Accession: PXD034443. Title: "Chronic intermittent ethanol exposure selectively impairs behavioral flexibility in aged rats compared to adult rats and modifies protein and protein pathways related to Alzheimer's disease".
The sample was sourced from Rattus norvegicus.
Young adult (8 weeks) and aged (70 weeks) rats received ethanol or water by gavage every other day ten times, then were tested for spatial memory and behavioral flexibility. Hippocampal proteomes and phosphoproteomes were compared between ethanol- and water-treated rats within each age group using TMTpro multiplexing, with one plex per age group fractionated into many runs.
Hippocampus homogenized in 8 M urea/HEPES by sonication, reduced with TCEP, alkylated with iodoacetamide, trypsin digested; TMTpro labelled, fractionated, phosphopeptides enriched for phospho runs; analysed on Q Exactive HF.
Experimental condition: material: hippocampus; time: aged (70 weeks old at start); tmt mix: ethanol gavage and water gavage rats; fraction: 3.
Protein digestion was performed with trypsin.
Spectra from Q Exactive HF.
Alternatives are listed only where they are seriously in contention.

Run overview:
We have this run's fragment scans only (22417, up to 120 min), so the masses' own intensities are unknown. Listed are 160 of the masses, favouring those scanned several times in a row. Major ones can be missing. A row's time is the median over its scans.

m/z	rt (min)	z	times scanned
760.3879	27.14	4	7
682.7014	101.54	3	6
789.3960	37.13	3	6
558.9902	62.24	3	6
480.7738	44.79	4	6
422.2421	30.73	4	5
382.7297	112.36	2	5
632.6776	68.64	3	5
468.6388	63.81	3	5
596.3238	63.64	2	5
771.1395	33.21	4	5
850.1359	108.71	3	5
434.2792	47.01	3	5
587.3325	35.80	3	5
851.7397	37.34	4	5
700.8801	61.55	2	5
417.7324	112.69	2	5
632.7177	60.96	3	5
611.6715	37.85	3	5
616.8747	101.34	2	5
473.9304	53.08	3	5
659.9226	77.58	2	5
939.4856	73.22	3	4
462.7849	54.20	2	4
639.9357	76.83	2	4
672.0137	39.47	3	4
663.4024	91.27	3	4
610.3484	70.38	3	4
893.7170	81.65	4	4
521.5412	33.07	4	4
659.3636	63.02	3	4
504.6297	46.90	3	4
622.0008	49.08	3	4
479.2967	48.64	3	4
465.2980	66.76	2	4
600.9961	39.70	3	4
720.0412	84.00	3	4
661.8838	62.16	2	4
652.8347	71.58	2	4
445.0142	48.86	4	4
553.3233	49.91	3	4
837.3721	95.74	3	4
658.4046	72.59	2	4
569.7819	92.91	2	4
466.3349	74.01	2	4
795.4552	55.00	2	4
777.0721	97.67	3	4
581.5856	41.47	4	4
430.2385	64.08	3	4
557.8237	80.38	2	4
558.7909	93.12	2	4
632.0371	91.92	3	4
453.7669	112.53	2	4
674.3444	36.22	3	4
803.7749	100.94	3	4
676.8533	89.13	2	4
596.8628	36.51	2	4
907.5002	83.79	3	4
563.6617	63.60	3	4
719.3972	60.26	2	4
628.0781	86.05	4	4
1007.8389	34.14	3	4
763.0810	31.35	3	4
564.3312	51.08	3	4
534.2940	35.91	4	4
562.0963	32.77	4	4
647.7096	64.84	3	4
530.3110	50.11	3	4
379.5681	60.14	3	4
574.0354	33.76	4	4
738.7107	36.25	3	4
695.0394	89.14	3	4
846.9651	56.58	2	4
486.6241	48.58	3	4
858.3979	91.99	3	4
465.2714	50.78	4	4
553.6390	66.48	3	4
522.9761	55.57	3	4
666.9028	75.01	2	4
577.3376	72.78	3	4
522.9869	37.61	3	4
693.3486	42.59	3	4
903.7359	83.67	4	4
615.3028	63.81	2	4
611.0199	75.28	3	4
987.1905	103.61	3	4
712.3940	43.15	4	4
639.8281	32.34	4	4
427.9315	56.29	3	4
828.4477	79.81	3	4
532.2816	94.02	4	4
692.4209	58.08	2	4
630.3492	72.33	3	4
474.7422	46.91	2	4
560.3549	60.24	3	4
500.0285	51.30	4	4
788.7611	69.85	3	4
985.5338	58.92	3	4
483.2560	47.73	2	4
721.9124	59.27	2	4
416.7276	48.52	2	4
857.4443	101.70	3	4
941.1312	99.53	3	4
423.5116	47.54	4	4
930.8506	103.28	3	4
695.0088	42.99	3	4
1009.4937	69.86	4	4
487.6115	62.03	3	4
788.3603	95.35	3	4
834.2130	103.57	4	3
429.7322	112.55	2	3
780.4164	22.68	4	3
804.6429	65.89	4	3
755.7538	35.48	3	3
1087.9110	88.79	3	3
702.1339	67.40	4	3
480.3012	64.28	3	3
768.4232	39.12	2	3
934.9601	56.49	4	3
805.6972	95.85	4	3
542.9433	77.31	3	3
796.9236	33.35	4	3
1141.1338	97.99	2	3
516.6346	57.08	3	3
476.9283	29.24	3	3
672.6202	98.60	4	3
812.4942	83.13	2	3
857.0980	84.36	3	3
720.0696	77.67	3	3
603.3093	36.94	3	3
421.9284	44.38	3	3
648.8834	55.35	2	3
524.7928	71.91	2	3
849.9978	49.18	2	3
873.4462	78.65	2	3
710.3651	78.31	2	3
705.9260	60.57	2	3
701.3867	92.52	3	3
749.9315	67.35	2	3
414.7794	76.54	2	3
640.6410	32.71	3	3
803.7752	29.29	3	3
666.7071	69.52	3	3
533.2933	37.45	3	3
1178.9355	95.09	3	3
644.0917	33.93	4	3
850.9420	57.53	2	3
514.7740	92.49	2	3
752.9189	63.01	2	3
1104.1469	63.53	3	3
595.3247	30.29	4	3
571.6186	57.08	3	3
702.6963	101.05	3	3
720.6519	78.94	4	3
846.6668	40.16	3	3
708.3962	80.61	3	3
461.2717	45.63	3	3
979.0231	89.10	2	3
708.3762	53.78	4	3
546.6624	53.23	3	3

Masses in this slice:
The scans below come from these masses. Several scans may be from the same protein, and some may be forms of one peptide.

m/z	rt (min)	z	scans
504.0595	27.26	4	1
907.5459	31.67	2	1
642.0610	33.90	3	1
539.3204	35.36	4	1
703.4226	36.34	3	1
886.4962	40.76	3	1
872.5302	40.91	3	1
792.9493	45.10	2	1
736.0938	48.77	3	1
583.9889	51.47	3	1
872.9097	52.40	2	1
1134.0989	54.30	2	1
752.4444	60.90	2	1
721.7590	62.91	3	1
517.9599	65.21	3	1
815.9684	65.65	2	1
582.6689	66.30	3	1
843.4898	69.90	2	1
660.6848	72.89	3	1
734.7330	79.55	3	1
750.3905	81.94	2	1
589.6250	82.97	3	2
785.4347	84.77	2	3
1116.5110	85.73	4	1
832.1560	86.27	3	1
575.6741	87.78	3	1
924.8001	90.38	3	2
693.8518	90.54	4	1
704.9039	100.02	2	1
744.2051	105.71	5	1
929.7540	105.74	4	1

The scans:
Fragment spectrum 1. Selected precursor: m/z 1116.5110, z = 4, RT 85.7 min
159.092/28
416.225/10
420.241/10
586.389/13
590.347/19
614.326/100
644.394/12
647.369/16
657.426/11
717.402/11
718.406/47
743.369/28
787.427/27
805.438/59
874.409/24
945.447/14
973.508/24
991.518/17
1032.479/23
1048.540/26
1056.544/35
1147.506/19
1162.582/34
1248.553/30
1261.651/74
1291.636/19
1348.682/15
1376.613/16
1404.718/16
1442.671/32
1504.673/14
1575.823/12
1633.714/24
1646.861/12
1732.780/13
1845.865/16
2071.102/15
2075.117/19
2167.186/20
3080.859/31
Peak identities: 1056.54: y11, 1442.67: y14, 644.39: b3, 1291.64: b9, 1404.72: b10
Suggested sequence: (tmtpro)-EPISQTTDDILVASAEC(cam)PSDDEDIDPC(cam)EPSSGGLANPTR (toss-up)
Protein: Neurexin-1 (Nrxn1, Q63372), if the peptide is right

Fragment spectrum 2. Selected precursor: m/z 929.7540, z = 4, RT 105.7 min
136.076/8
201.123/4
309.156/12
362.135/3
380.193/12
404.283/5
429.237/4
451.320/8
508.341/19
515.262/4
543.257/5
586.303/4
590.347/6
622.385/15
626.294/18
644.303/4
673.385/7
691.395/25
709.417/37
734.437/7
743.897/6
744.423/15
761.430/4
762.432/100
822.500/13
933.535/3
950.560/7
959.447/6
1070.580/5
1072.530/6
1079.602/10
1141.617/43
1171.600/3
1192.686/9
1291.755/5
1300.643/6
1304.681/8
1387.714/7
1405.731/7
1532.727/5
Peak identities: 451.32: y1, 508.34: y2, 622.39: y3, 709.42: y4, 822.50: y5, 950.56: y6, 1079.60: y7, 1192.69: y8, 1291.76: y9, 404.28: b1, 590.35: b3, 691.40: b4, 762.43: b5, 1070.58: b8, 1141.62: b9, 1304.68: b10, 1405.73: b11, 933.54: y6-NH3, 673.39: b4-H2O, 744.42: b5-H2O, 1387.71: b11-H2O, 734.44: a5, 201.12: internal TV, 309.16: internal PPN, 380.19: internal APPN, 429.24: internal VTDL, 543.26: internal PPNAY, 644.30: internal PPNAYT, 136.08: imm. Y
Suggested sequence: (tmtpro)-VGETAPPNAYTVTDLVEYSIVIEQLSNGK(tmtpro) (near certain)
Protein: Dolichyl-diphosphooligosaccharide--protein glycosyltransferase 48 kDa subunit (Ddost, Q641Y0)

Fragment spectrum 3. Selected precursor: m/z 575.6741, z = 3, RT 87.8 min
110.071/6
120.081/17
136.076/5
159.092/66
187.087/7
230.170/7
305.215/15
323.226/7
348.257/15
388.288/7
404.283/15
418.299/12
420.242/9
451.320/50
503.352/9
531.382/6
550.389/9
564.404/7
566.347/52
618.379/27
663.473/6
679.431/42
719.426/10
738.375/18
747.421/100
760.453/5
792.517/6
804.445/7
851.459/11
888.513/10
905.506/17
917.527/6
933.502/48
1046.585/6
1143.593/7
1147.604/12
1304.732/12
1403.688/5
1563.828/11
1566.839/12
Peak identities: 451.32: y1, 566.35: y2, 679.43: y3, 792.52: y4, 404.28: b1, 503.35: b2, 618.38: b3, 747.42: b4, 933.50: b5, 1046.59: b6, 719.43: a4, 905.51: a5, 159.09: imm. W, 305.22: whole tag
Suggested sequence: (tmtpro)-VVDEWLLDK(tmtpro) (near certain)
Protein: Neurexin-1 (Nrxn1, Q63372) (or a close relative)

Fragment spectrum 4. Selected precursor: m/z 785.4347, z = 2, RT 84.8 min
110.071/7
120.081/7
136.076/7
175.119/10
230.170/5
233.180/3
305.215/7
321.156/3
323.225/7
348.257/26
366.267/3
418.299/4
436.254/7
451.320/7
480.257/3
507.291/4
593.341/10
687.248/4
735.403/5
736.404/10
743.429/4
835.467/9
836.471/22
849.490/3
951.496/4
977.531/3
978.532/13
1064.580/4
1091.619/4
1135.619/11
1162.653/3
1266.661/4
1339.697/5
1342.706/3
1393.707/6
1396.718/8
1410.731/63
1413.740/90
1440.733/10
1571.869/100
Peak identities: 175.12: y1, 480.26: y4, 593.34: y5, 835.47: y7, 436.25: b1, 507.29: b2, 735.40: b4, 977.53: b6, 321.16: y2-NH3, 136.08: imm. Y, 305.22: whole tag
Suggested sequence: (tmtpro)-MALDIEIAAYR (very likely)
Protein: Neurofilament heavy polypeptide (Nefh, P16884) (or a close relative)

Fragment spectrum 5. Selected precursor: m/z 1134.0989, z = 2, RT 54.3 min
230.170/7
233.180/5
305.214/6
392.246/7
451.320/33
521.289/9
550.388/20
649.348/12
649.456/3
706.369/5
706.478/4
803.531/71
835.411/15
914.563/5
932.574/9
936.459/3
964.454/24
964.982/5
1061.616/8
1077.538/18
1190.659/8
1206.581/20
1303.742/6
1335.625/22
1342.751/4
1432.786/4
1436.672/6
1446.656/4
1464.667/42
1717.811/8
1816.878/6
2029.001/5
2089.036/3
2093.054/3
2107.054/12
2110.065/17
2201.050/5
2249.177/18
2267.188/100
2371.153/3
Peak identities: 451.32: y1, 550.39: y2, 649.46: y3, 706.48: y4, 803.53: y5, 932.57: y6, 1061.62: y7, 1190.66: y8, 1303.74: y9, 1432.79: y10, 392.25: b1, 521.29: b2, 649.35: b3, 706.37: b4, 835.41: b5, 964.45: b6, 1077.54: b7, 1206.58: b8, 1335.63: b9, 1464.67: b10, 1717.81: b13, 1816.88: b14, 914.56: y6-H2O, 1446.66: b10-H2O, 936.46: a6, 1436.67: a10, 2267.19: precursor, 305.21: whole tag
Suggested sequence: (tmtpro)-SEQGEELEEEPGVVK(tmtpro) (near certain)
Protein: Mitochondrial transcription rescue factor 1 (Mtres1, A0A8I6A8Y4)

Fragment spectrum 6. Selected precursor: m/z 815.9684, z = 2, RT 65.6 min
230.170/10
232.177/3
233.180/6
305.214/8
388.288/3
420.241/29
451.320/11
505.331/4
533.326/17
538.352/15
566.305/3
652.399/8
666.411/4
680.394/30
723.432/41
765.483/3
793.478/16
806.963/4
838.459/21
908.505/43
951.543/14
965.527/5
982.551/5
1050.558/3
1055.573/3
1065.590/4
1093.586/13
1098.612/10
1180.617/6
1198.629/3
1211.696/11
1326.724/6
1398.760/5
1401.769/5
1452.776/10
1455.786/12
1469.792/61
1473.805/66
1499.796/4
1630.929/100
Peak identities: 451.32: y1, 538.35: y2, 666.41: y3, 723.43: y4, 838.46: y5, 951.54: y6, 1098.61: y7, 1211.70: y8, 420.24: b1, 533.33: b2, 680.39: b3, 793.48: b4, 908.51: b5, 965.53: b6, 1093.59: b7, 1180.62: b8, 505.33: a2, 652.40: a3, 765.48: a4, 1065.59: a7, 806.96: precursor-H2O(2+), 1630.93: precursor, 305.21: whole tag
Suggested sequence: (tmtpro)-DLFIDGQSK(tmtpro) (near certain)
Protein: Neurexin-1 (Nrxn1, Q63372)

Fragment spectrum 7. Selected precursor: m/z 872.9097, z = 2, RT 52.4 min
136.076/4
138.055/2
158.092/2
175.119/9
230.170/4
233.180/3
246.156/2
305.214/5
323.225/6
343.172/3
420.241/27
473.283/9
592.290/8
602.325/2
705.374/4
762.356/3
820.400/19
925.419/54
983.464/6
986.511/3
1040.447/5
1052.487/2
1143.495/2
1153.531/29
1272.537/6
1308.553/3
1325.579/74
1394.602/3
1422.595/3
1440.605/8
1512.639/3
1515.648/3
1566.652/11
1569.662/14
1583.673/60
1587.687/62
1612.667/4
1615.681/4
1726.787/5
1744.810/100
Peak identities: 175.12: y1, 246.16: y2, 473.28: y4, 602.33: y5, 762.36: y6, 925.42: y7, 1040.45: y8, 1153.53: y9, 1325.58: y11, 420.24: b1, 592.29: b3, 705.37: b4, 820.40: b5, 983.46: b6, 1143.50: b7, 1272.54: b8, 158.09: y1-NH3, 343.17: y3-NH3, 1308.55: y11-NH3, 1744.81: precursor, 136.08: imm. Y, 305.21: whole tag
Suggested sequence: (tmtpro)-N(deam)GDIDYC(cam)ELNAR (near certain)
Protein: Neurexin-1 (Nrxn1, Q63372)

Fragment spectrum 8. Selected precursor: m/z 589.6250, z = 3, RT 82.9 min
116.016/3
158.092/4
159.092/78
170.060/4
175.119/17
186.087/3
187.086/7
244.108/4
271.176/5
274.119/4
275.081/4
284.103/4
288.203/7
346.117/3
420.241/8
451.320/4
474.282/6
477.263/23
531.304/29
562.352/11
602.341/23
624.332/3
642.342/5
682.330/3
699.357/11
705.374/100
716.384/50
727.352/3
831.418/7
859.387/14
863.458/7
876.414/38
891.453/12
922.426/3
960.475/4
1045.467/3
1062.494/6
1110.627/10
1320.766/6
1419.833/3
Peak identities: 175.12: y1, 288.20: y2, 474.28: y3, 531.30: y4, 602.34: y5, 716.38: y6, 876.41: y7, 1062.49: y8, 420.24: b1, 477.26: b2, 705.37: b4, 891.45: b5, 158.09: y1-NH3, 271.18: y2-NH3, 699.36: y6-NH3, 859.39: y7-NH3, 1045.47: y8-NH3, 562.35: a3, 863.46: a5, 186.09: internal NA, 244.11: internal GW, 275.08: internal C(cam)N, 346.12: internal C(cam)NA, 159.09: imm. W
Suggested sequence: (tmtpro)-DGLDWC(cam)NAGWLR (near certain)
Protein: Hyaluronan and proteoglycan link protein 4 (Hapln4, A0ABK0LGA2)

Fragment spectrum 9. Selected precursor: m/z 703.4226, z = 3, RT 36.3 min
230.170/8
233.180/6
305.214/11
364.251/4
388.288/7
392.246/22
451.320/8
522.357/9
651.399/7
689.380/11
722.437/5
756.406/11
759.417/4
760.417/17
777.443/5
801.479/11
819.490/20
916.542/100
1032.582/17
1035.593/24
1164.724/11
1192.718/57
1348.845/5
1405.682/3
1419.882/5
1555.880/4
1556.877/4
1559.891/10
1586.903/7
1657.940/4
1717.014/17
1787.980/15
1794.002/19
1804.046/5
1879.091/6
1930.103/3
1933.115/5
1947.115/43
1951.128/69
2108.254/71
Peak identities: 451.32: y1, 522.36: y2, 651.40: y3, 722.44: y4, 819.49: y5, 916.54: y6, 1348.85: y7, 1419.88: y8, 1717.01: y11, 392.25: b1, 689.38: b4, 760.42: b5, 1192.72: b6, 1586.90: b10, 1657.94: b11, 801.48: y5-H2O, 364.25: a1, 1164.72: a6, 2108.25: precursor, 305.21: whole tag
Suggested sequence: (tmtpro)-SPAEAK(tmtpro)PPAEAK(tmtpro) (near certain)
Protein: Neurofilament heavy polypeptide (Nefh, P16884)

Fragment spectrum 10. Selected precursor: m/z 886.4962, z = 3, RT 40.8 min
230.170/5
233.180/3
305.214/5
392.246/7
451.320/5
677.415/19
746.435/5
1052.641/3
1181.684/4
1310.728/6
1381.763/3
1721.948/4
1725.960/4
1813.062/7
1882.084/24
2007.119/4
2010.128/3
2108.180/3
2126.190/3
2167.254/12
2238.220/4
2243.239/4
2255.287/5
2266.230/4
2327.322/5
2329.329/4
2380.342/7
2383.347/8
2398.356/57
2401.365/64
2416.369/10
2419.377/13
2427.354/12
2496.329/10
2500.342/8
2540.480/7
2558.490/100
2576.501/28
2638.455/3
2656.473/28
Peak identities: 451.32: y1, 677.42: y3, 2266.23: y11, 392.25: b1, 1052.64: b4, 1181.68: b5, 1310.73: b6, 1381.76: b7, 746.44: y4-H3PO4, 305.21: whole tag
Suggested sequence: (tmtpro)-SPMK(tmtpro)EEAK(tmtpro)S(ph)PEK(tmtpro) (very likely)
Protein: Neurofilament heavy polypeptide (Nefh, P16884)

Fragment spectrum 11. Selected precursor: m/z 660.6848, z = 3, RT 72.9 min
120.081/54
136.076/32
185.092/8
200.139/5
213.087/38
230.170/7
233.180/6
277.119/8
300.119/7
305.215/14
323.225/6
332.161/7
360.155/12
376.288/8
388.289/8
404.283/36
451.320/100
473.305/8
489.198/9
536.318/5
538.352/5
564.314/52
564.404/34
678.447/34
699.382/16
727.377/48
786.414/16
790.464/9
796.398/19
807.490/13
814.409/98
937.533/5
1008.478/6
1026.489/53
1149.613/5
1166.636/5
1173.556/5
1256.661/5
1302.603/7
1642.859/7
Peak identities: 451.32: y1, 564.40: y2, 678.45: y3, 807.49: y4, 1166.64: y7, 404.28: b1, 564.31: b2, 727.38: b3, 814.41: b4, 1026.49: b6, 1173.56: b7, 1302.60: b8, 790.46: y4-NH3, 937.53: y5-NH3, 1149.61: y7-NH3, 796.40: b4-H2O, 1008.48: b6-H2O, 376.29: a1, 536.32: a2, 699.38: a3, 786.41: a4, 185.09: internal SP, 213.09: internal PD, 277.12: internal FE, 300.12: internal SPD, 360.16: internal PDF, 489.20: internal PDFE, 120.08: imm. F, 136.08: imm. Y, 305.22: whole tag
Suggested sequence: (tmtpro)-VC(cam)YSPDFENLK(tmtpro) (near certain)
Protein: Glutathione S-transferase Mu 4 (Gstm4, Q5BK56)

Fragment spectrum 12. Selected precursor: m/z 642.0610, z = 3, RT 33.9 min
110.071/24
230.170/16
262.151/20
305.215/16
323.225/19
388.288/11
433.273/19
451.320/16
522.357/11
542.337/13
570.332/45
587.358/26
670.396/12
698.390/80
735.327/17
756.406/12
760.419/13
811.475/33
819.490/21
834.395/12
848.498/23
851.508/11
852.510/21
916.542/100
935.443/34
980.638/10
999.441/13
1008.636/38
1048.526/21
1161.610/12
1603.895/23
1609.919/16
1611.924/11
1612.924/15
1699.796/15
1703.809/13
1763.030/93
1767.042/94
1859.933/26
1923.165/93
Relative to scan 9, the neutral mass is about 184.08 Da lighter. The peaks in common include scan 9's y1, y2, y5 and y6. Moved by the same mass: scan 9's b6 to 1008.64 (b4 here).
Peak identities: 451.32: y1, 522.36: y2, 819.49: y5, 916.54: y6, 1008.64: b4, 980.64: a4, 305.22: whole tag
Suggested sequence: (tmtpro)-AEAK(tmtpro)PPAEAK(tmtpro) (likely)
Protein: Neurofilament heavy polypeptide (Nefh, P16884), if the peptide is right

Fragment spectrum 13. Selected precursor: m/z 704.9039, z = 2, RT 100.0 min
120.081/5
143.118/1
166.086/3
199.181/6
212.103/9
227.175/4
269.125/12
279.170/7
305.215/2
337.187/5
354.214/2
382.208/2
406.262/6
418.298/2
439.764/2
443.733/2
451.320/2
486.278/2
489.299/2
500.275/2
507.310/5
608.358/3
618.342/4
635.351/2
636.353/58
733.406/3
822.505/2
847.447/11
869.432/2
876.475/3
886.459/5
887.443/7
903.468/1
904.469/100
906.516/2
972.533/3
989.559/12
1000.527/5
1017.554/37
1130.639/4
Peak identities: 166.09: y1, 279.17: y2, 406.26: b1, 507.31: b2, 636.35: b3, 733.41: b4, 847.45: b5, 904.47: b6, 1017.55: b7, 1130.64: b8, 489.30: b2-H2O, 618.34: b3-H2O, 886.46: b6-H2O, 887.44: b6-NH3, 1000.53: b7-NH3, 608.36: a3, 876.48: a6, 989.56: a7, 199.18: internal LI-CO, 212.10: internal PN, 227.18: internal LI, 269.13: internal PNG, 382.21: internal PNGL, 120.08: imm. F, 305.22: whole tag
Suggested sequence: (tmtpro)-TTEPNGLILF (very likely) / (tmtpro)-TTEPNGLLLF (long shot)
Mass alone cannot separate the I and L versions.
Protein: Neurexin-1 (Nrxn1, Q63372) (or a close relative)

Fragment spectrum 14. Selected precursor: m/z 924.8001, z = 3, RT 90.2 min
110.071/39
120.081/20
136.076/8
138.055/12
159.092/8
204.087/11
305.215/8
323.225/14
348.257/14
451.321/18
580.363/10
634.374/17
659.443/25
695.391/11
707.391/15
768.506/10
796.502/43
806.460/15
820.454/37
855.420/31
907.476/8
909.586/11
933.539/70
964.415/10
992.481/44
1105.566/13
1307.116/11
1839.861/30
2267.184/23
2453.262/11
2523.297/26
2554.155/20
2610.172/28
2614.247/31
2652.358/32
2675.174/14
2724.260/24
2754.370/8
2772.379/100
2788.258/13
Peak identities: 451.32: y1, 580.36: y2, 695.39: y3, 855.42: y4, 992.48: y5, 1105.57: y6, 1839.86: y12, 634.37: b3, 820.45: b4, 933.54: b5, 2772.38: precursor, 110.07: imm. H, 120.08: imm. F, 159.09: imm. W, 305.22: whole tag
Suggested sequence: (tmtpro)-ESIWLPFMETELHC(cam)DEK(tmtpro) (near certain)
Protein: Serine hydrolase RBBP9 (Rbbp9, O88350)

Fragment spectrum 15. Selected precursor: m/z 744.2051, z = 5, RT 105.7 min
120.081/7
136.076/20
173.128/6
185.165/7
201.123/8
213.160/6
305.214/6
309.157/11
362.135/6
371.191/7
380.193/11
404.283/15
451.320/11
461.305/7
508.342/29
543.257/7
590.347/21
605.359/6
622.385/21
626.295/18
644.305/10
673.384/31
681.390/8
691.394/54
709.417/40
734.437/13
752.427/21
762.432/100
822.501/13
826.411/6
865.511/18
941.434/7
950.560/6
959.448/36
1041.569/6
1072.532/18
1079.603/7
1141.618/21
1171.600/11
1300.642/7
Peak identities: 451.32: y1, 508.34: y2, 622.39: y3, 709.42: y4, 822.50: y5, 950.56: y6, 1079.60: y7, 404.28: b1, 461.31: b2, 590.35: b3, 691.39: b4, 762.43: b5, 1141.62: b9, 605.36: y3-NH3, 673.38: b4-H2O, 734.44: a5, 173.13: internal TV-CO, 185.17: internal LV-CO, 201.12: internal TV, 213.16: internal LV, 309.16: internal PPN, 371.19: internal IEQ, 380.19: internal APPN, 543.26: internal PPNAY, 644.31: internal PPNAYT, 136.08: imm. Y, 305.21: whole tag
Suggested sequence: (tmtpro)-VGETAPPNAYTVTDLVEYSIVIEQLSNGK(tmtpro) with an M+1 precursor (very likely)
Protein: Dolichyl-diphosphooligosaccharide--protein glycosyltransferase 48 kDa subunit (Ddost, Q641Y0)

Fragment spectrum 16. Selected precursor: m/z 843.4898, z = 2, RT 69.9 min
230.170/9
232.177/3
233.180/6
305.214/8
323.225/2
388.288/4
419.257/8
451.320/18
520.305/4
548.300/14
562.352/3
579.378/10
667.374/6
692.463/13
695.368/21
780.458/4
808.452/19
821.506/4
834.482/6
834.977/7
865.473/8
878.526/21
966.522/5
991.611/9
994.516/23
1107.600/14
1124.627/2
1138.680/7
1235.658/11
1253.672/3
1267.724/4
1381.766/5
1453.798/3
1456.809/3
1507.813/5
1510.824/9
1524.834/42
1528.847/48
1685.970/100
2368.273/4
Peak identities: 451.32: y1, 579.38: y2, 692.46: y3, 821.51: y4, 878.53: y5, 991.61: y6, 1138.68: y7, 1267.72: y8, 419.26: b1, 548.30: b2, 695.37: b3, 808.45: b4, 865.47: b5, 994.52: b6, 1107.60: b7, 1235.66: b8, 562.35: y2-NH3, 520.31: a2, 667.37: a3, 780.46: a4, 966.52: a6, 834.48: precursor-H2O(2+), 834.98: precursor-NH3(2+), 1685.97: precursor, 305.21: whole tag
Suggested sequence: (tmtpro)-NEFLGELQK(tmtpro) (near certain)
Protein: Septin (Septin6, A6JMH0)

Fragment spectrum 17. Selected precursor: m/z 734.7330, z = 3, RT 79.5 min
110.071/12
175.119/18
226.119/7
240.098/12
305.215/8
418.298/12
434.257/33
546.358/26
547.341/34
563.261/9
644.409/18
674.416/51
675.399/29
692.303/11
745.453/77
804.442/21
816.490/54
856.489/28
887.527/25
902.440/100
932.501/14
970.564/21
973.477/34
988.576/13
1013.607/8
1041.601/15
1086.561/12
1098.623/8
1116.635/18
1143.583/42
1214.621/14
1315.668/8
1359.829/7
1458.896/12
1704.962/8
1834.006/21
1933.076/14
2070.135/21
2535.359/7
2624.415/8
Peak identities: 175.12: y1, 563.26: y4, 692.30: y5, 902.44: y7, 973.48: y8, 1086.56: y9, 1143.58: y10, 1214.62: y11, 1315.67: y12, 418.30: b1, 546.36: b2, 674.42: b3, 745.45: b4, 816.49: b5, 887.53: b6, 988.58: b7, 1116.64: b9, 970.56: b7-H2O, 1041.60: b8-H2O, 1098.62: b9-H2O, 305.22: whole tag
Suggested sequence: (tmtpro)-IQQAAATAGLAPIELC(cam)DR (near certain)
Protein: Methionine--tRNA ligase, mitochondrial (Mars2, D4A9V7)

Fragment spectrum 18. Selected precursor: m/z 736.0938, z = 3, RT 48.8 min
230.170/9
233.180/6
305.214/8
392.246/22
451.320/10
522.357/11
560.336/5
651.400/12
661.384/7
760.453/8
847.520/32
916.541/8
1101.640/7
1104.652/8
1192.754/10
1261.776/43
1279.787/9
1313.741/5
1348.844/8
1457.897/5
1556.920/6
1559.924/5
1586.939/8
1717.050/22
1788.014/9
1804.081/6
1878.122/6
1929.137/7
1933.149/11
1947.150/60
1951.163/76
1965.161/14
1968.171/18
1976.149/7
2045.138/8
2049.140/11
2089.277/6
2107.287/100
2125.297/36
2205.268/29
Peak identities: 451.32: y1, 522.36: y2, 651.40: y3, 847.52: y5, 392.25: b1, 560.34: b3, 661.38: b4, 760.45: b5, 1192.75: b6, 916.54: y6-H3PO4, 1348.84: y7-H3PO4, 1717.05: y11-H3PO4, 1261.78: b7-H3PO4, 1457.90: b9-H3PO4, 1586.94: b10-H3PO4, 305.21: whole tag
Suggested sequence: (tmtpro)-SPATVK(tmtpro)S(ph)PVEAK(tmtpro) (near certain)
Protein: Neurofilament heavy polypeptide (Nefh, P16884)

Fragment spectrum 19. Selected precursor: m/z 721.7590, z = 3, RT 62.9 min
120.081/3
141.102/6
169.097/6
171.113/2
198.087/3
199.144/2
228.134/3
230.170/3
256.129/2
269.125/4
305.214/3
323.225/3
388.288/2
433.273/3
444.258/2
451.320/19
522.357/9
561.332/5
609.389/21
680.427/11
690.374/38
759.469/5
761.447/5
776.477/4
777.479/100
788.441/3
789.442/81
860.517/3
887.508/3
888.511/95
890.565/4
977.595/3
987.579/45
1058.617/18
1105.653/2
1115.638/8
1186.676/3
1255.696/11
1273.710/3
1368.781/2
Peak identities: 451.32: y1, 522.36: y2, 609.39: y3, 680.43: y4, 777.48: y5, 890.57: y6, 977.60: y7, 1105.65: y9, 433.27: b1, 561.33: b2, 690.37: b3, 789.44: b4, 888.51: b5, 987.58: b6, 1058.62: b7, 1115.64: b8, 1186.68: b9, 1273.71: b10, 759.47: y5-H2O, 1255.70: b10-H2O, 1368.78: b11-H2O, 761.45: a4, 860.52: a5, 141.10: internal PA-CO, 169.10: internal PA, 171.11: internal VA, 199.14: internal VV, 228.13: internal VAG, 256.13: internal PAS, 305.21: whole tag
Suggested sequence: (tmtpro)-QQEVVVAGASLPASAK(tmtpro) (near certain)
Protein: Golgi resident protein GCP60 (Acbd3, A6JGH4)

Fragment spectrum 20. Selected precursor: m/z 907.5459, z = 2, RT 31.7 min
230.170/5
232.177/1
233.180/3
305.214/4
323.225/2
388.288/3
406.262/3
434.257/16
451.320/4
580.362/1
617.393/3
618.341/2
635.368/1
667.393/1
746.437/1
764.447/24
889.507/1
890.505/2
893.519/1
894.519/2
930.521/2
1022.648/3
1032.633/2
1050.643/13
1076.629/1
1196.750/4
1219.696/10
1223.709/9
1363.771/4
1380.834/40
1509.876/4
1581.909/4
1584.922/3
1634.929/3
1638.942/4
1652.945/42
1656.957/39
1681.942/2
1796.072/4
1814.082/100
Peak identities: 451.32: y1, 580.36: y2, 667.39: y3, 764.45: y4, 1196.75: y5, 1380.83: y7, 434.26: b1, 618.34: b3, 1050.64: b4, 1363.77: b7, 746.44: y4-H2O, 1032.63: b4-H2O, 406.26: a1, 1022.65: a4, 1814.08: precursor, 617.39: internal PSK(tmtpro), 930.52: internal PSK(tmtpro)PSE, 305.21: whole tag
Suggested sequence: (tmtpro)-EPSK(tmtpro)PSEK(tmtpro) (near certain)
Protein: Neurofilament heavy polypeptide (Nefh, P16884)

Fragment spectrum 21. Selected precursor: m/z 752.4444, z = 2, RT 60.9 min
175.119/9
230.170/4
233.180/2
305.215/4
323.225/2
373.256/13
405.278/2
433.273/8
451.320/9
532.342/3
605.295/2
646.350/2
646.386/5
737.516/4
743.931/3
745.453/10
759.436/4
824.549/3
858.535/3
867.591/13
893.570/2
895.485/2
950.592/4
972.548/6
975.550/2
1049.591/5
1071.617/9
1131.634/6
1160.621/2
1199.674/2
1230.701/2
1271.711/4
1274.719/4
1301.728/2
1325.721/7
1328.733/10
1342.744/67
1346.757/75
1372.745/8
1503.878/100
Peak identities: 175.12: y1, 373.26: y3, 646.35: y6, 759.44: y7, 972.55: y9, 1071.62: y10, 433.27: b1, 532.34: b2, 646.39: b3, 745.45: b4, 858.54: b5, 1131.63: b8, 1230.70: b9, 405.28: a1, 743.93: precursor-NH3(2+), 1503.88: precursor, 305.22: whole tag
Suggested sequence: (tmtpro)-QVNVLGTDVVR (near certain)
Protein: Synaptotagmin-like protein 5 (Sytl5, Q812E4)

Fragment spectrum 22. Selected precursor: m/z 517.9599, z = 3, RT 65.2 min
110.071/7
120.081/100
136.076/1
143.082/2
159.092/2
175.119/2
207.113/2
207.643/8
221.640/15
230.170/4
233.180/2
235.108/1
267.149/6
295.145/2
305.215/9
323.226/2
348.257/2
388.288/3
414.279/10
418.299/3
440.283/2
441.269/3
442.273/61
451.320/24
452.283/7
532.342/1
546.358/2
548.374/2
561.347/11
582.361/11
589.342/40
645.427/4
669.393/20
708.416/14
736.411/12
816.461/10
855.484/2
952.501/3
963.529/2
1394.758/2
Peak identities: 451.32: y1, 582.36: y2, 669.39: y3, 816.46: y4, 963.53: y5, 442.27: b1, 221.64: b1(2+), 589.34: b2, 736.41: b3, 952.50: b5-H2O, 414.28: a1, 561.35: a2, 708.42: a3, 207.11: internal FS-CO, 235.11: internal FS, 267.15: internal FF-CO, 295.15: internal FF, 110.07: imm. H, 120.08: imm. F, 305.22: whole tag
Suggested sequence: (tmtpro)-HFFFSMK(tmtpro) (near certain)
Protein: Rho guanine nucleotide exchange factor 28 (Arhgef28, P0C6P5)

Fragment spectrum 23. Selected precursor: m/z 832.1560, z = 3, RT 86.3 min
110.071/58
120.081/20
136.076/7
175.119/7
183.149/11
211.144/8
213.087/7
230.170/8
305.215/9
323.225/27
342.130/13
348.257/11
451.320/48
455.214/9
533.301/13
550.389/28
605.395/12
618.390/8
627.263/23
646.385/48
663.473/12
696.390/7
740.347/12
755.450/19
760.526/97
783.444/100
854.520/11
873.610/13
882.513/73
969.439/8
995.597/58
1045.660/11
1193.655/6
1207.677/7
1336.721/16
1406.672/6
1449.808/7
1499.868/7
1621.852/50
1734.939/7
Peak identities: 451.32: y1, 550.39: y2, 663.47: y3, 760.53: y4, 873.61: y5, 1045.66: y7, 1499.87: y11, 533.30: b2, 646.39: b3, 783.44: b4, 882.51: b5, 995.60: b6, 1207.68: b8, 1336.72: b9, 1449.81: b10, 1621.85: b12, 1734.94: b13, 618.39: a3, 755.45: a4, 854.52: a5, 183.15: internal LP-CO, 211.14: internal LP, 213.09: internal PD, 342.13: internal PDE, 455.21: internal LPDE, 627.26: internal PDELGD, 110.07: imm. H, 305.22: whole tag
Suggested sequence: (tmtpro)-NNLHVLPDELGDLPLVK(tmtpro) (near certain)
Protein: Leucine rich repeats and calponin homology domain containing 2 (Lrch2, A0ABK0LZI9)

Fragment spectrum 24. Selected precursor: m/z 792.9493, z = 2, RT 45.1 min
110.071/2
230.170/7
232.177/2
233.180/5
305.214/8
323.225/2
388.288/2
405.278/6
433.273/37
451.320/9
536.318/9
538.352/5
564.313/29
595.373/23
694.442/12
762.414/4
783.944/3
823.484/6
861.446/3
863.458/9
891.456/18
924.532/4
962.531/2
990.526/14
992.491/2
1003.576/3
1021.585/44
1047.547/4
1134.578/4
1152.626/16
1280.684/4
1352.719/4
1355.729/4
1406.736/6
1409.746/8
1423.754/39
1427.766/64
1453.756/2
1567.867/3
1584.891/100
Peak identities: 451.32: y1, 538.35: y2, 595.37: y3, 694.44: y4, 823.48: y5, 924.53: y6, 1021.59: y7, 1152.63: y8, 433.27: b1, 564.31: b2, 762.41: b4, 891.46: b5, 990.53: b6, 1047.55: b7, 1134.58: b8, 1003.58: y7-H2O, 405.28: a1, 536.32: a2, 863.46: a5, 962.53: a6, 783.94: precursor-H2O(2+), 1584.89: precursor, 305.21: whole tag
Suggested sequence: (tmtpro)-QMPTEVGSK(tmtpro) (near certain)
Protein: FUN14 domain-containing protein 2 (Fundc2, A0ABK0L7N0)

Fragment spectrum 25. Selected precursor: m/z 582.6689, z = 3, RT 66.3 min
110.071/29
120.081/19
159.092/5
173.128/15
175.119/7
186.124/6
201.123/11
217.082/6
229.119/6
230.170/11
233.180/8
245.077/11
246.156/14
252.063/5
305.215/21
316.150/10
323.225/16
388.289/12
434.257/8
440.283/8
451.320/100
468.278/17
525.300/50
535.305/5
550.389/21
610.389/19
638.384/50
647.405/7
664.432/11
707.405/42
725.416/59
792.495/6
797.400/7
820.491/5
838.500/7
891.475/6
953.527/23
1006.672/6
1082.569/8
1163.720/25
Peak identities: 451.32: y1, 550.39: y2, 664.43: y3, 468.28: b1, 525.30: b2, 638.38: b3, 725.42: b4, 838.50: b5, 953.53: b6, 1082.57: b7, 647.41: y3-NH3, 891.48: y5-NH3, 707.41: b4-H2O, 820.49: b5-H2O, 440.28: a1, 610.39: a3, 173.13: internal IS-CO, 201.12: internal IS, 217.08: internal DE-CO, 229.12: internal LD, 245.08: internal DE, 316.15: internal SLD, 305.22: whole tag
Suggested sequence: (tmtpro)-YGISLDENVK(tmtpro) (near certain)
Protein: Ryanodine receptor 3 (Ryr3, A0ABK0LXV5)

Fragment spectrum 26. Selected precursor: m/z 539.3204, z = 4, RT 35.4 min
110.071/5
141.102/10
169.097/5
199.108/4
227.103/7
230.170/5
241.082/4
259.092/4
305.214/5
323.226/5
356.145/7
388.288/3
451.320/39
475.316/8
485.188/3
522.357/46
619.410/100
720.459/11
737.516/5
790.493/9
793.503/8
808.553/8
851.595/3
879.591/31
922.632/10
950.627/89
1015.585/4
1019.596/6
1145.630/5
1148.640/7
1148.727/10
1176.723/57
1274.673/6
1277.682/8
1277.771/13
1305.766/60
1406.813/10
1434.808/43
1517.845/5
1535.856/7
Peak identities: 451.32: y1, 522.36: y2, 619.41: y3, 720.46: y4, 737.52: b1, 808.55: b2, 879.59: b3, 950.63: b4, 1176.72: b6, 1305.77: b7, 1434.81: b8, 1535.86: b9, 1517.85: b9-H2O, 851.60: a3, 922.63: a4, 1148.73: a6, 1277.77: a7, 1406.81: a8, 141.10: internal AP-CO, 169.10: internal AP, 199.11: internal TP, 227.10: internal PE, 241.08: internal EE-H2O, 259.09: internal EE, 356.15: internal PEE, 485.19: internal PEEE, 305.21: whole tag
Suggested sequence: (tmtpro)-K(tmtpro)AAAPEEETPAK(tmtpro) (near certain)
Protein: Neurofilament heavy polypeptide (Nefh, P16884)

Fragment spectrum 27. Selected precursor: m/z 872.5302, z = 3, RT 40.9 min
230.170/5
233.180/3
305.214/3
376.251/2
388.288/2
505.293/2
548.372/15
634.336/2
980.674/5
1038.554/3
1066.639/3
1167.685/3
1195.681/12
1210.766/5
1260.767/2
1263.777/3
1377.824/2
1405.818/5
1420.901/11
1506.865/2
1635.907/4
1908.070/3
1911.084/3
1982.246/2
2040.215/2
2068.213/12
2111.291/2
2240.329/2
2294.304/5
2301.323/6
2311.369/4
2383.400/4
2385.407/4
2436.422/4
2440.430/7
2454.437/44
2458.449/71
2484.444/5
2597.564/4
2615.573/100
Peak identities: 548.37: y2, 980.67: y3, 1210.77: y5, 1420.90: y7, 1982.25: y9, 2111.29: y10, 2240.33: y11, 376.25: b1, 505.29: b2, 634.34: b3, 1066.64: b4, 1195.68: b5, 1405.82: b7, 1506.87: b8, 1635.91: b9, 2068.21: b10, 1167.69: a5, 1377.82: a7, 2040.22: a10, 2615.57: precursor, 305.21: whole tag
Suggested sequence: (tmtpro)-AEEK(tmtpro)EPLTEK(tmtpro)PK(tmtpro) (near certain)
Protein: Neurofilament heavy polypeptide (Nefh, P16884)

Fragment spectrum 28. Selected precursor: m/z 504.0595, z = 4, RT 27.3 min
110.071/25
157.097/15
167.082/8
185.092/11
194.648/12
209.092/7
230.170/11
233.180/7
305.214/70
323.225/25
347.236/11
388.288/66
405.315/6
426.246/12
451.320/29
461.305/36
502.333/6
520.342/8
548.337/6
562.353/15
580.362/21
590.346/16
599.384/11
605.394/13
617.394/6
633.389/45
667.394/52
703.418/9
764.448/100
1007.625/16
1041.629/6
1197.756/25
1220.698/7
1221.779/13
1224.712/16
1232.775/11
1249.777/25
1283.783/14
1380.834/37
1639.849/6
Relative to scan 20, this peptide measures about 199.13 Da heavier. Shared peaks include that scan's y1, y2, y3, y4 and y7. Moved by the same mass: scan 20's b1 to 633.39 (b3 here), b4 to 1249.78 (b6 here).
Peak identities: 451.32: y1, 580.36: y2, 667.39: y3, 764.45: y4, 1283.78: y6, 1380.83: y7, 633.39: b3, 1249.78: b6, 562.35: y2-H2O, 605.39: a3, 1221.78: a6, 157.10: internal PS-CO, 167.08: internal PS-H2O, 185.09: internal PS, 502.33: internal SK(tmtpro)-H2O, 520.34: internal SK(tmtpro), 599.38: internal PSK(tmtpro)-H2O, 617.39: internal PSK(tmtpro), 305.21: whole tag
Suggested sequence: AK(tmtpro)EPSK(tmtpro)PSEK(tmtpro) (near certain)
Protein: Neurofilament heavy polypeptide (Nefh, P16884)

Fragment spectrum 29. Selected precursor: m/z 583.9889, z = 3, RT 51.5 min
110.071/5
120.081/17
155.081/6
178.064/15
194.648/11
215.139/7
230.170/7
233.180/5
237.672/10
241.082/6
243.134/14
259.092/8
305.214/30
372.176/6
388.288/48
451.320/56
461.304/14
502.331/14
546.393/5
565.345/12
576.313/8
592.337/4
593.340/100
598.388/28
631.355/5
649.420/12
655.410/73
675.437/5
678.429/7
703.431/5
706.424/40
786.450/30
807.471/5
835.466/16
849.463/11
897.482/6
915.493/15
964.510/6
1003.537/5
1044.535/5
Peak identities: 451.32: y1, 598.39: y2, 655.41: y3, 786.45: y4, 915.49: y5, 1044.54: y6, 593.34: b2, 706.42: b3, 835.47: b4, 964.51: b5, 897.48: y5-H2O, 576.31: b2-NH3, 565.35: a2, 678.43: a3, 807.47: a4, 215.14: internal LE-CO, 241.08: internal EE-H2O, 243.13: internal LE, 259.09: internal EE, 372.18: internal LEE, 546.39: internal K(tmtpro)L, 675.44: internal K(tmtpro)LE, 120.08: imm. F, 305.21: whole tag
Suggested sequence: C(cam)K(tmtpro)LEEMGFK(tmtpro) (near certain)
Protein: Septin (Septin6, A6JMH0)

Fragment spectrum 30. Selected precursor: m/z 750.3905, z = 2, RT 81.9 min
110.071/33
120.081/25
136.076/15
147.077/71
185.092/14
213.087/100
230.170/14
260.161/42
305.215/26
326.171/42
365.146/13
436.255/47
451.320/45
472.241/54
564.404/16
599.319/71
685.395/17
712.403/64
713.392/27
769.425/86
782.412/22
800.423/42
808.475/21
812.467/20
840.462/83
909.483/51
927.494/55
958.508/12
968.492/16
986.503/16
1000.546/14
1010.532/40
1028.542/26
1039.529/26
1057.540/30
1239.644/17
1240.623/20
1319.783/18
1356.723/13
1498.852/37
Peak identities: 147.08: y1, 260.16: y2, 472.24: y4, 436.26: b1, 599.32: b2, 712.40: b3, 769.43: b4, 840.46: b5, 927.49: b6, 1028.54: b7, 1240.62: b9, 909.48: b6-H2O, 1010.53: b7-H2O, 812.47: a5, 1000.55: a7, 185.09: internal PD-CO, 213.09: internal PD, 326.17: internal PDL, 136.08: imm. Y, 305.22: whole tag
Suggested sequence: (tmtpro)-MYLGASTPDLQ (near certain)
Protein: Sulfiredoxin-1 (Srxn1, A6KHM1)
Looks chimeric with: (tmtpro)-VDGHSWALSAIDELK(tmtpro) (3+, m/z 750.42): 451.32: y1, 564.40: y2, 713.39: b4, 800.42: b5, 808.48: y4, 986.50: b6, 1057.54: b7

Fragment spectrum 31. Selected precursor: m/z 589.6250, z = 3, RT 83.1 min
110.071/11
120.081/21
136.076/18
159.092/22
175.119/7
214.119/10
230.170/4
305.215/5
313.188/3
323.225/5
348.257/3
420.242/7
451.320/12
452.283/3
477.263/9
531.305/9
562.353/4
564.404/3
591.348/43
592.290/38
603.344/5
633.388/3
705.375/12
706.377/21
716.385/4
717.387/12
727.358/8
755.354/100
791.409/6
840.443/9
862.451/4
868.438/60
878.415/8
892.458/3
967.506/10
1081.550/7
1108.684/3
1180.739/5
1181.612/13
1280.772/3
The same precursor as scan 8 and at about the same time. Shared peaks include scan 8's b1, b2, b4, y1, y4 and y6.
Peak identities: 175.12: y1, 531.31: y4, 716.39: y6, 420.24: b1, 477.26: b2, 705.38: b4, 562.35: a3, 159.09: imm. W, 305.22: whole tag
Suggested sequence: (tmtpro)-DGLDWC(cam)NAGWLR (very likely)
Protein: Hyaluronan and proteoglycan link protein 4 (Hapln4, A0ABK0LGA2)

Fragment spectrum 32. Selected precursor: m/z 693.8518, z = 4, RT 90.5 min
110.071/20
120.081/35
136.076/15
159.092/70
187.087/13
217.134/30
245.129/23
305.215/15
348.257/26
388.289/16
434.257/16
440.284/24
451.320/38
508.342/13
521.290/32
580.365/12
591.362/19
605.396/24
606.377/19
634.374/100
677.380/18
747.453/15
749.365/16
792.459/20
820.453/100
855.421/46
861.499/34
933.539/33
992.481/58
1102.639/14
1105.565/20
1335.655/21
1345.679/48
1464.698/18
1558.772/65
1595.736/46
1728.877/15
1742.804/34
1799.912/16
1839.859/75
Same neutral mass as scan 14, at another charge and at about the same time. Shared peaks include that scan's b4, b5, y1, y2, y4, y5, y6 and y12.
Peak identities: 451.32: y1, 580.37: y2, 855.42: y4, 992.48: y5, 1105.57: y6, 1335.66: y8, 1464.70: y9, 1595.74: y10, 1742.80: y11, 1839.86: y12, 434.26: b1, 521.29: b2, 634.37: b3, 820.45: b4, 933.54: b5, 677.38: y3-H2O, 606.38: a3, 792.46: a4, 217.13: internal PF-CO, 245.13: internal PF, 110.07: imm. H, 120.08: imm. F, 159.09: imm. W, 305.22: whole tag
Suggested sequence: (tmtpro)-ESIWLPFMETELHC(cam)DEK(tmtpro) (near certain)
Protein: Serine hydrolase RBBP9 (Rbbp9, O88350)

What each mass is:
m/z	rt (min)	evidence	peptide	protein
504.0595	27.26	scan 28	AK(tmtpro)EPSK(tmtpro)PSEK(tmtpro)	Nefh
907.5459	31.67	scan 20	(tmtpro)-EPSK(tmtpro)PSEK(tmtpro)	Nefh
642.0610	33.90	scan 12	(tmtpro)-AEAK(tmtpro)PPAEAK(tmtpro) (uncertain)	Nefh, if the peptide is right
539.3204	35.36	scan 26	(tmtpro)-K(tmtpro)AAAPEEETPAK(tmtpro)	Nefh
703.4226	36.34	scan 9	(tmtpro)-SPAEAK(tmtpro)PPAEAK(tmtpro)	Nefh
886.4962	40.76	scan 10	(tmtpro)-SPMK(tmtpro)EEAK(tmtpro)S(ph)PEK(tmtpro)	Nefh
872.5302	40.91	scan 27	(tmtpro)-AEEK(tmtpro)EPLTEK(tmtpro)PK(tmtpro)	Nefh
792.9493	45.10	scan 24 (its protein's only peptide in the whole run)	(tmtpro)-QMPTEVGSK(tmtpro)	Fundc2 (rests on one peptide)
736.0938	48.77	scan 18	(tmtpro)-SPATVK(tmtpro)S(ph)PVEAK(tmtpro)	Nefh
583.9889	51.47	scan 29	C(cam)K(tmtpro)LEEMGFK(tmtpro)	Septin6
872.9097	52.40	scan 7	(tmtpro)-N(deam)GDIDYC(cam)ELNAR	Nrxn1
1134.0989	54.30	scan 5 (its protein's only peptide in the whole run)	(tmtpro)-SEQGEELEEEPGVVK(tmtpro)	Mtres1 (rests on one peptide)
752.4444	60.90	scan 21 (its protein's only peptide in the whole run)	(tmtpro)-QVNVLGTDVVR	Sytl5 (rests on one peptide)
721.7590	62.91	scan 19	(tmtpro)-QQEVVVAGASLPASAK(tmtpro)	Acbd3
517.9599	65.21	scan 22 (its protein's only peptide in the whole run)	(tmtpro)-HFFFSMK(tmtpro)	Arhgef28 (rests on one peptide)
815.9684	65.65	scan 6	(tmtpro)-DLFIDGQSK(tmtpro)	Nrxn1
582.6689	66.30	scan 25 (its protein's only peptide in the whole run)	(tmtpro)-YGISLDENVK(tmtpro)	Ryr3 (rests on one peptide)
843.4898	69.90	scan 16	(tmtpro)-NEFLGELQK(tmtpro)	Septin6
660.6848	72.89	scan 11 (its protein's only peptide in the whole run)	(tmtpro)-VC(cam)YSPDFENLK(tmtpro)	Gstm4 (rests on one peptide)
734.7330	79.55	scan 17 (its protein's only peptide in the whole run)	(tmtpro)-IQQAAATAGLAPIELC(cam)DR	Mars2 (rests on one peptide)
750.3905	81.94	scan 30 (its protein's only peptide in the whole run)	(tmtpro)-MYLGASTPDLQ	Srxn1 (rests on one peptide)
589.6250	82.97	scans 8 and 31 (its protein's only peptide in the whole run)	(tmtpro)-DGLDWC(cam)NAGWLR	Hapln4 (rests on one peptide)
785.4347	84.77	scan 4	(tmtpro)-MALDIEIAAYR	Nefh (or a close relative)
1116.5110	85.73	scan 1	(tmtpro)-EPISQTTDDILVASAEC(cam)PSDDEDIDPC(cam)EPSSGGLANPTR (uncertain)	Nrxn1, if the peptide is right
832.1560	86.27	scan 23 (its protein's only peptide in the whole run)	(tmtpro)-NNLHVLPDELGDLPLVK(tmtpro)	Lrch2 (rests on one peptide)
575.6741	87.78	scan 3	(tmtpro)-VVDEWLLDK(tmtpro)	Nrxn1 (or a close relative)
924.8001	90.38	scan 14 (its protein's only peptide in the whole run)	(tmtpro)-ESIWLPFMETELHC(cam)DEK(tmtpro)	Rbbp9 (rests on one peptide)
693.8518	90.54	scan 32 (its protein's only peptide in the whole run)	(tmtpro)-ESIWLPFMETELHC(cam)DEK(tmtpro)	Rbbp9 (rests on one peptide)
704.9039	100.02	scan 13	(tmtpro)-TTEPNGLILF	Nrxn1 (or a close relative)
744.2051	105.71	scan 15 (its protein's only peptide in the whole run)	(tmtpro)-VGETAPPNAYTVTDLVEYSIVIEQLSNGK(tmtpro) with an M+1 precursor	Ddost (rests on one peptide)
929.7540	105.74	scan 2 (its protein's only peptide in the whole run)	(tmtpro)-VGETAPPNAYTVTDLVEYSIVIEQLSNGK(tmtpro)	Ddost (rests on one peptide)

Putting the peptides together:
- Scans 3, 6, 7 and 13: 4 peptides of Neurexin-1 (Nrxn1, Q63372). These scans cover residues 533-542, 669-677, 908-919 and 1284-1292 of its 1530 residues. 2 of the peptides could also come from a close relative. Scan 1 may belong here too.
- Scans 4, 9, 10, 18, 20, 26, 27 and 28: 8 peptides of Neurofilament heavy polypeptide (Nefh, P16884). These scans cover residues 389-399, 648-659, 720-731, 808-819, 924-935, 950-961 and 979-988 of its 1072 residues. 1 of the peptides could also come from a close relative. Scan 12 may belong here too.
- Scans 16 and 29: 2 peptides of Septin (Septin6, A6JMH0). These scans cover residues 301-309 and 329-337 of its 434 residues.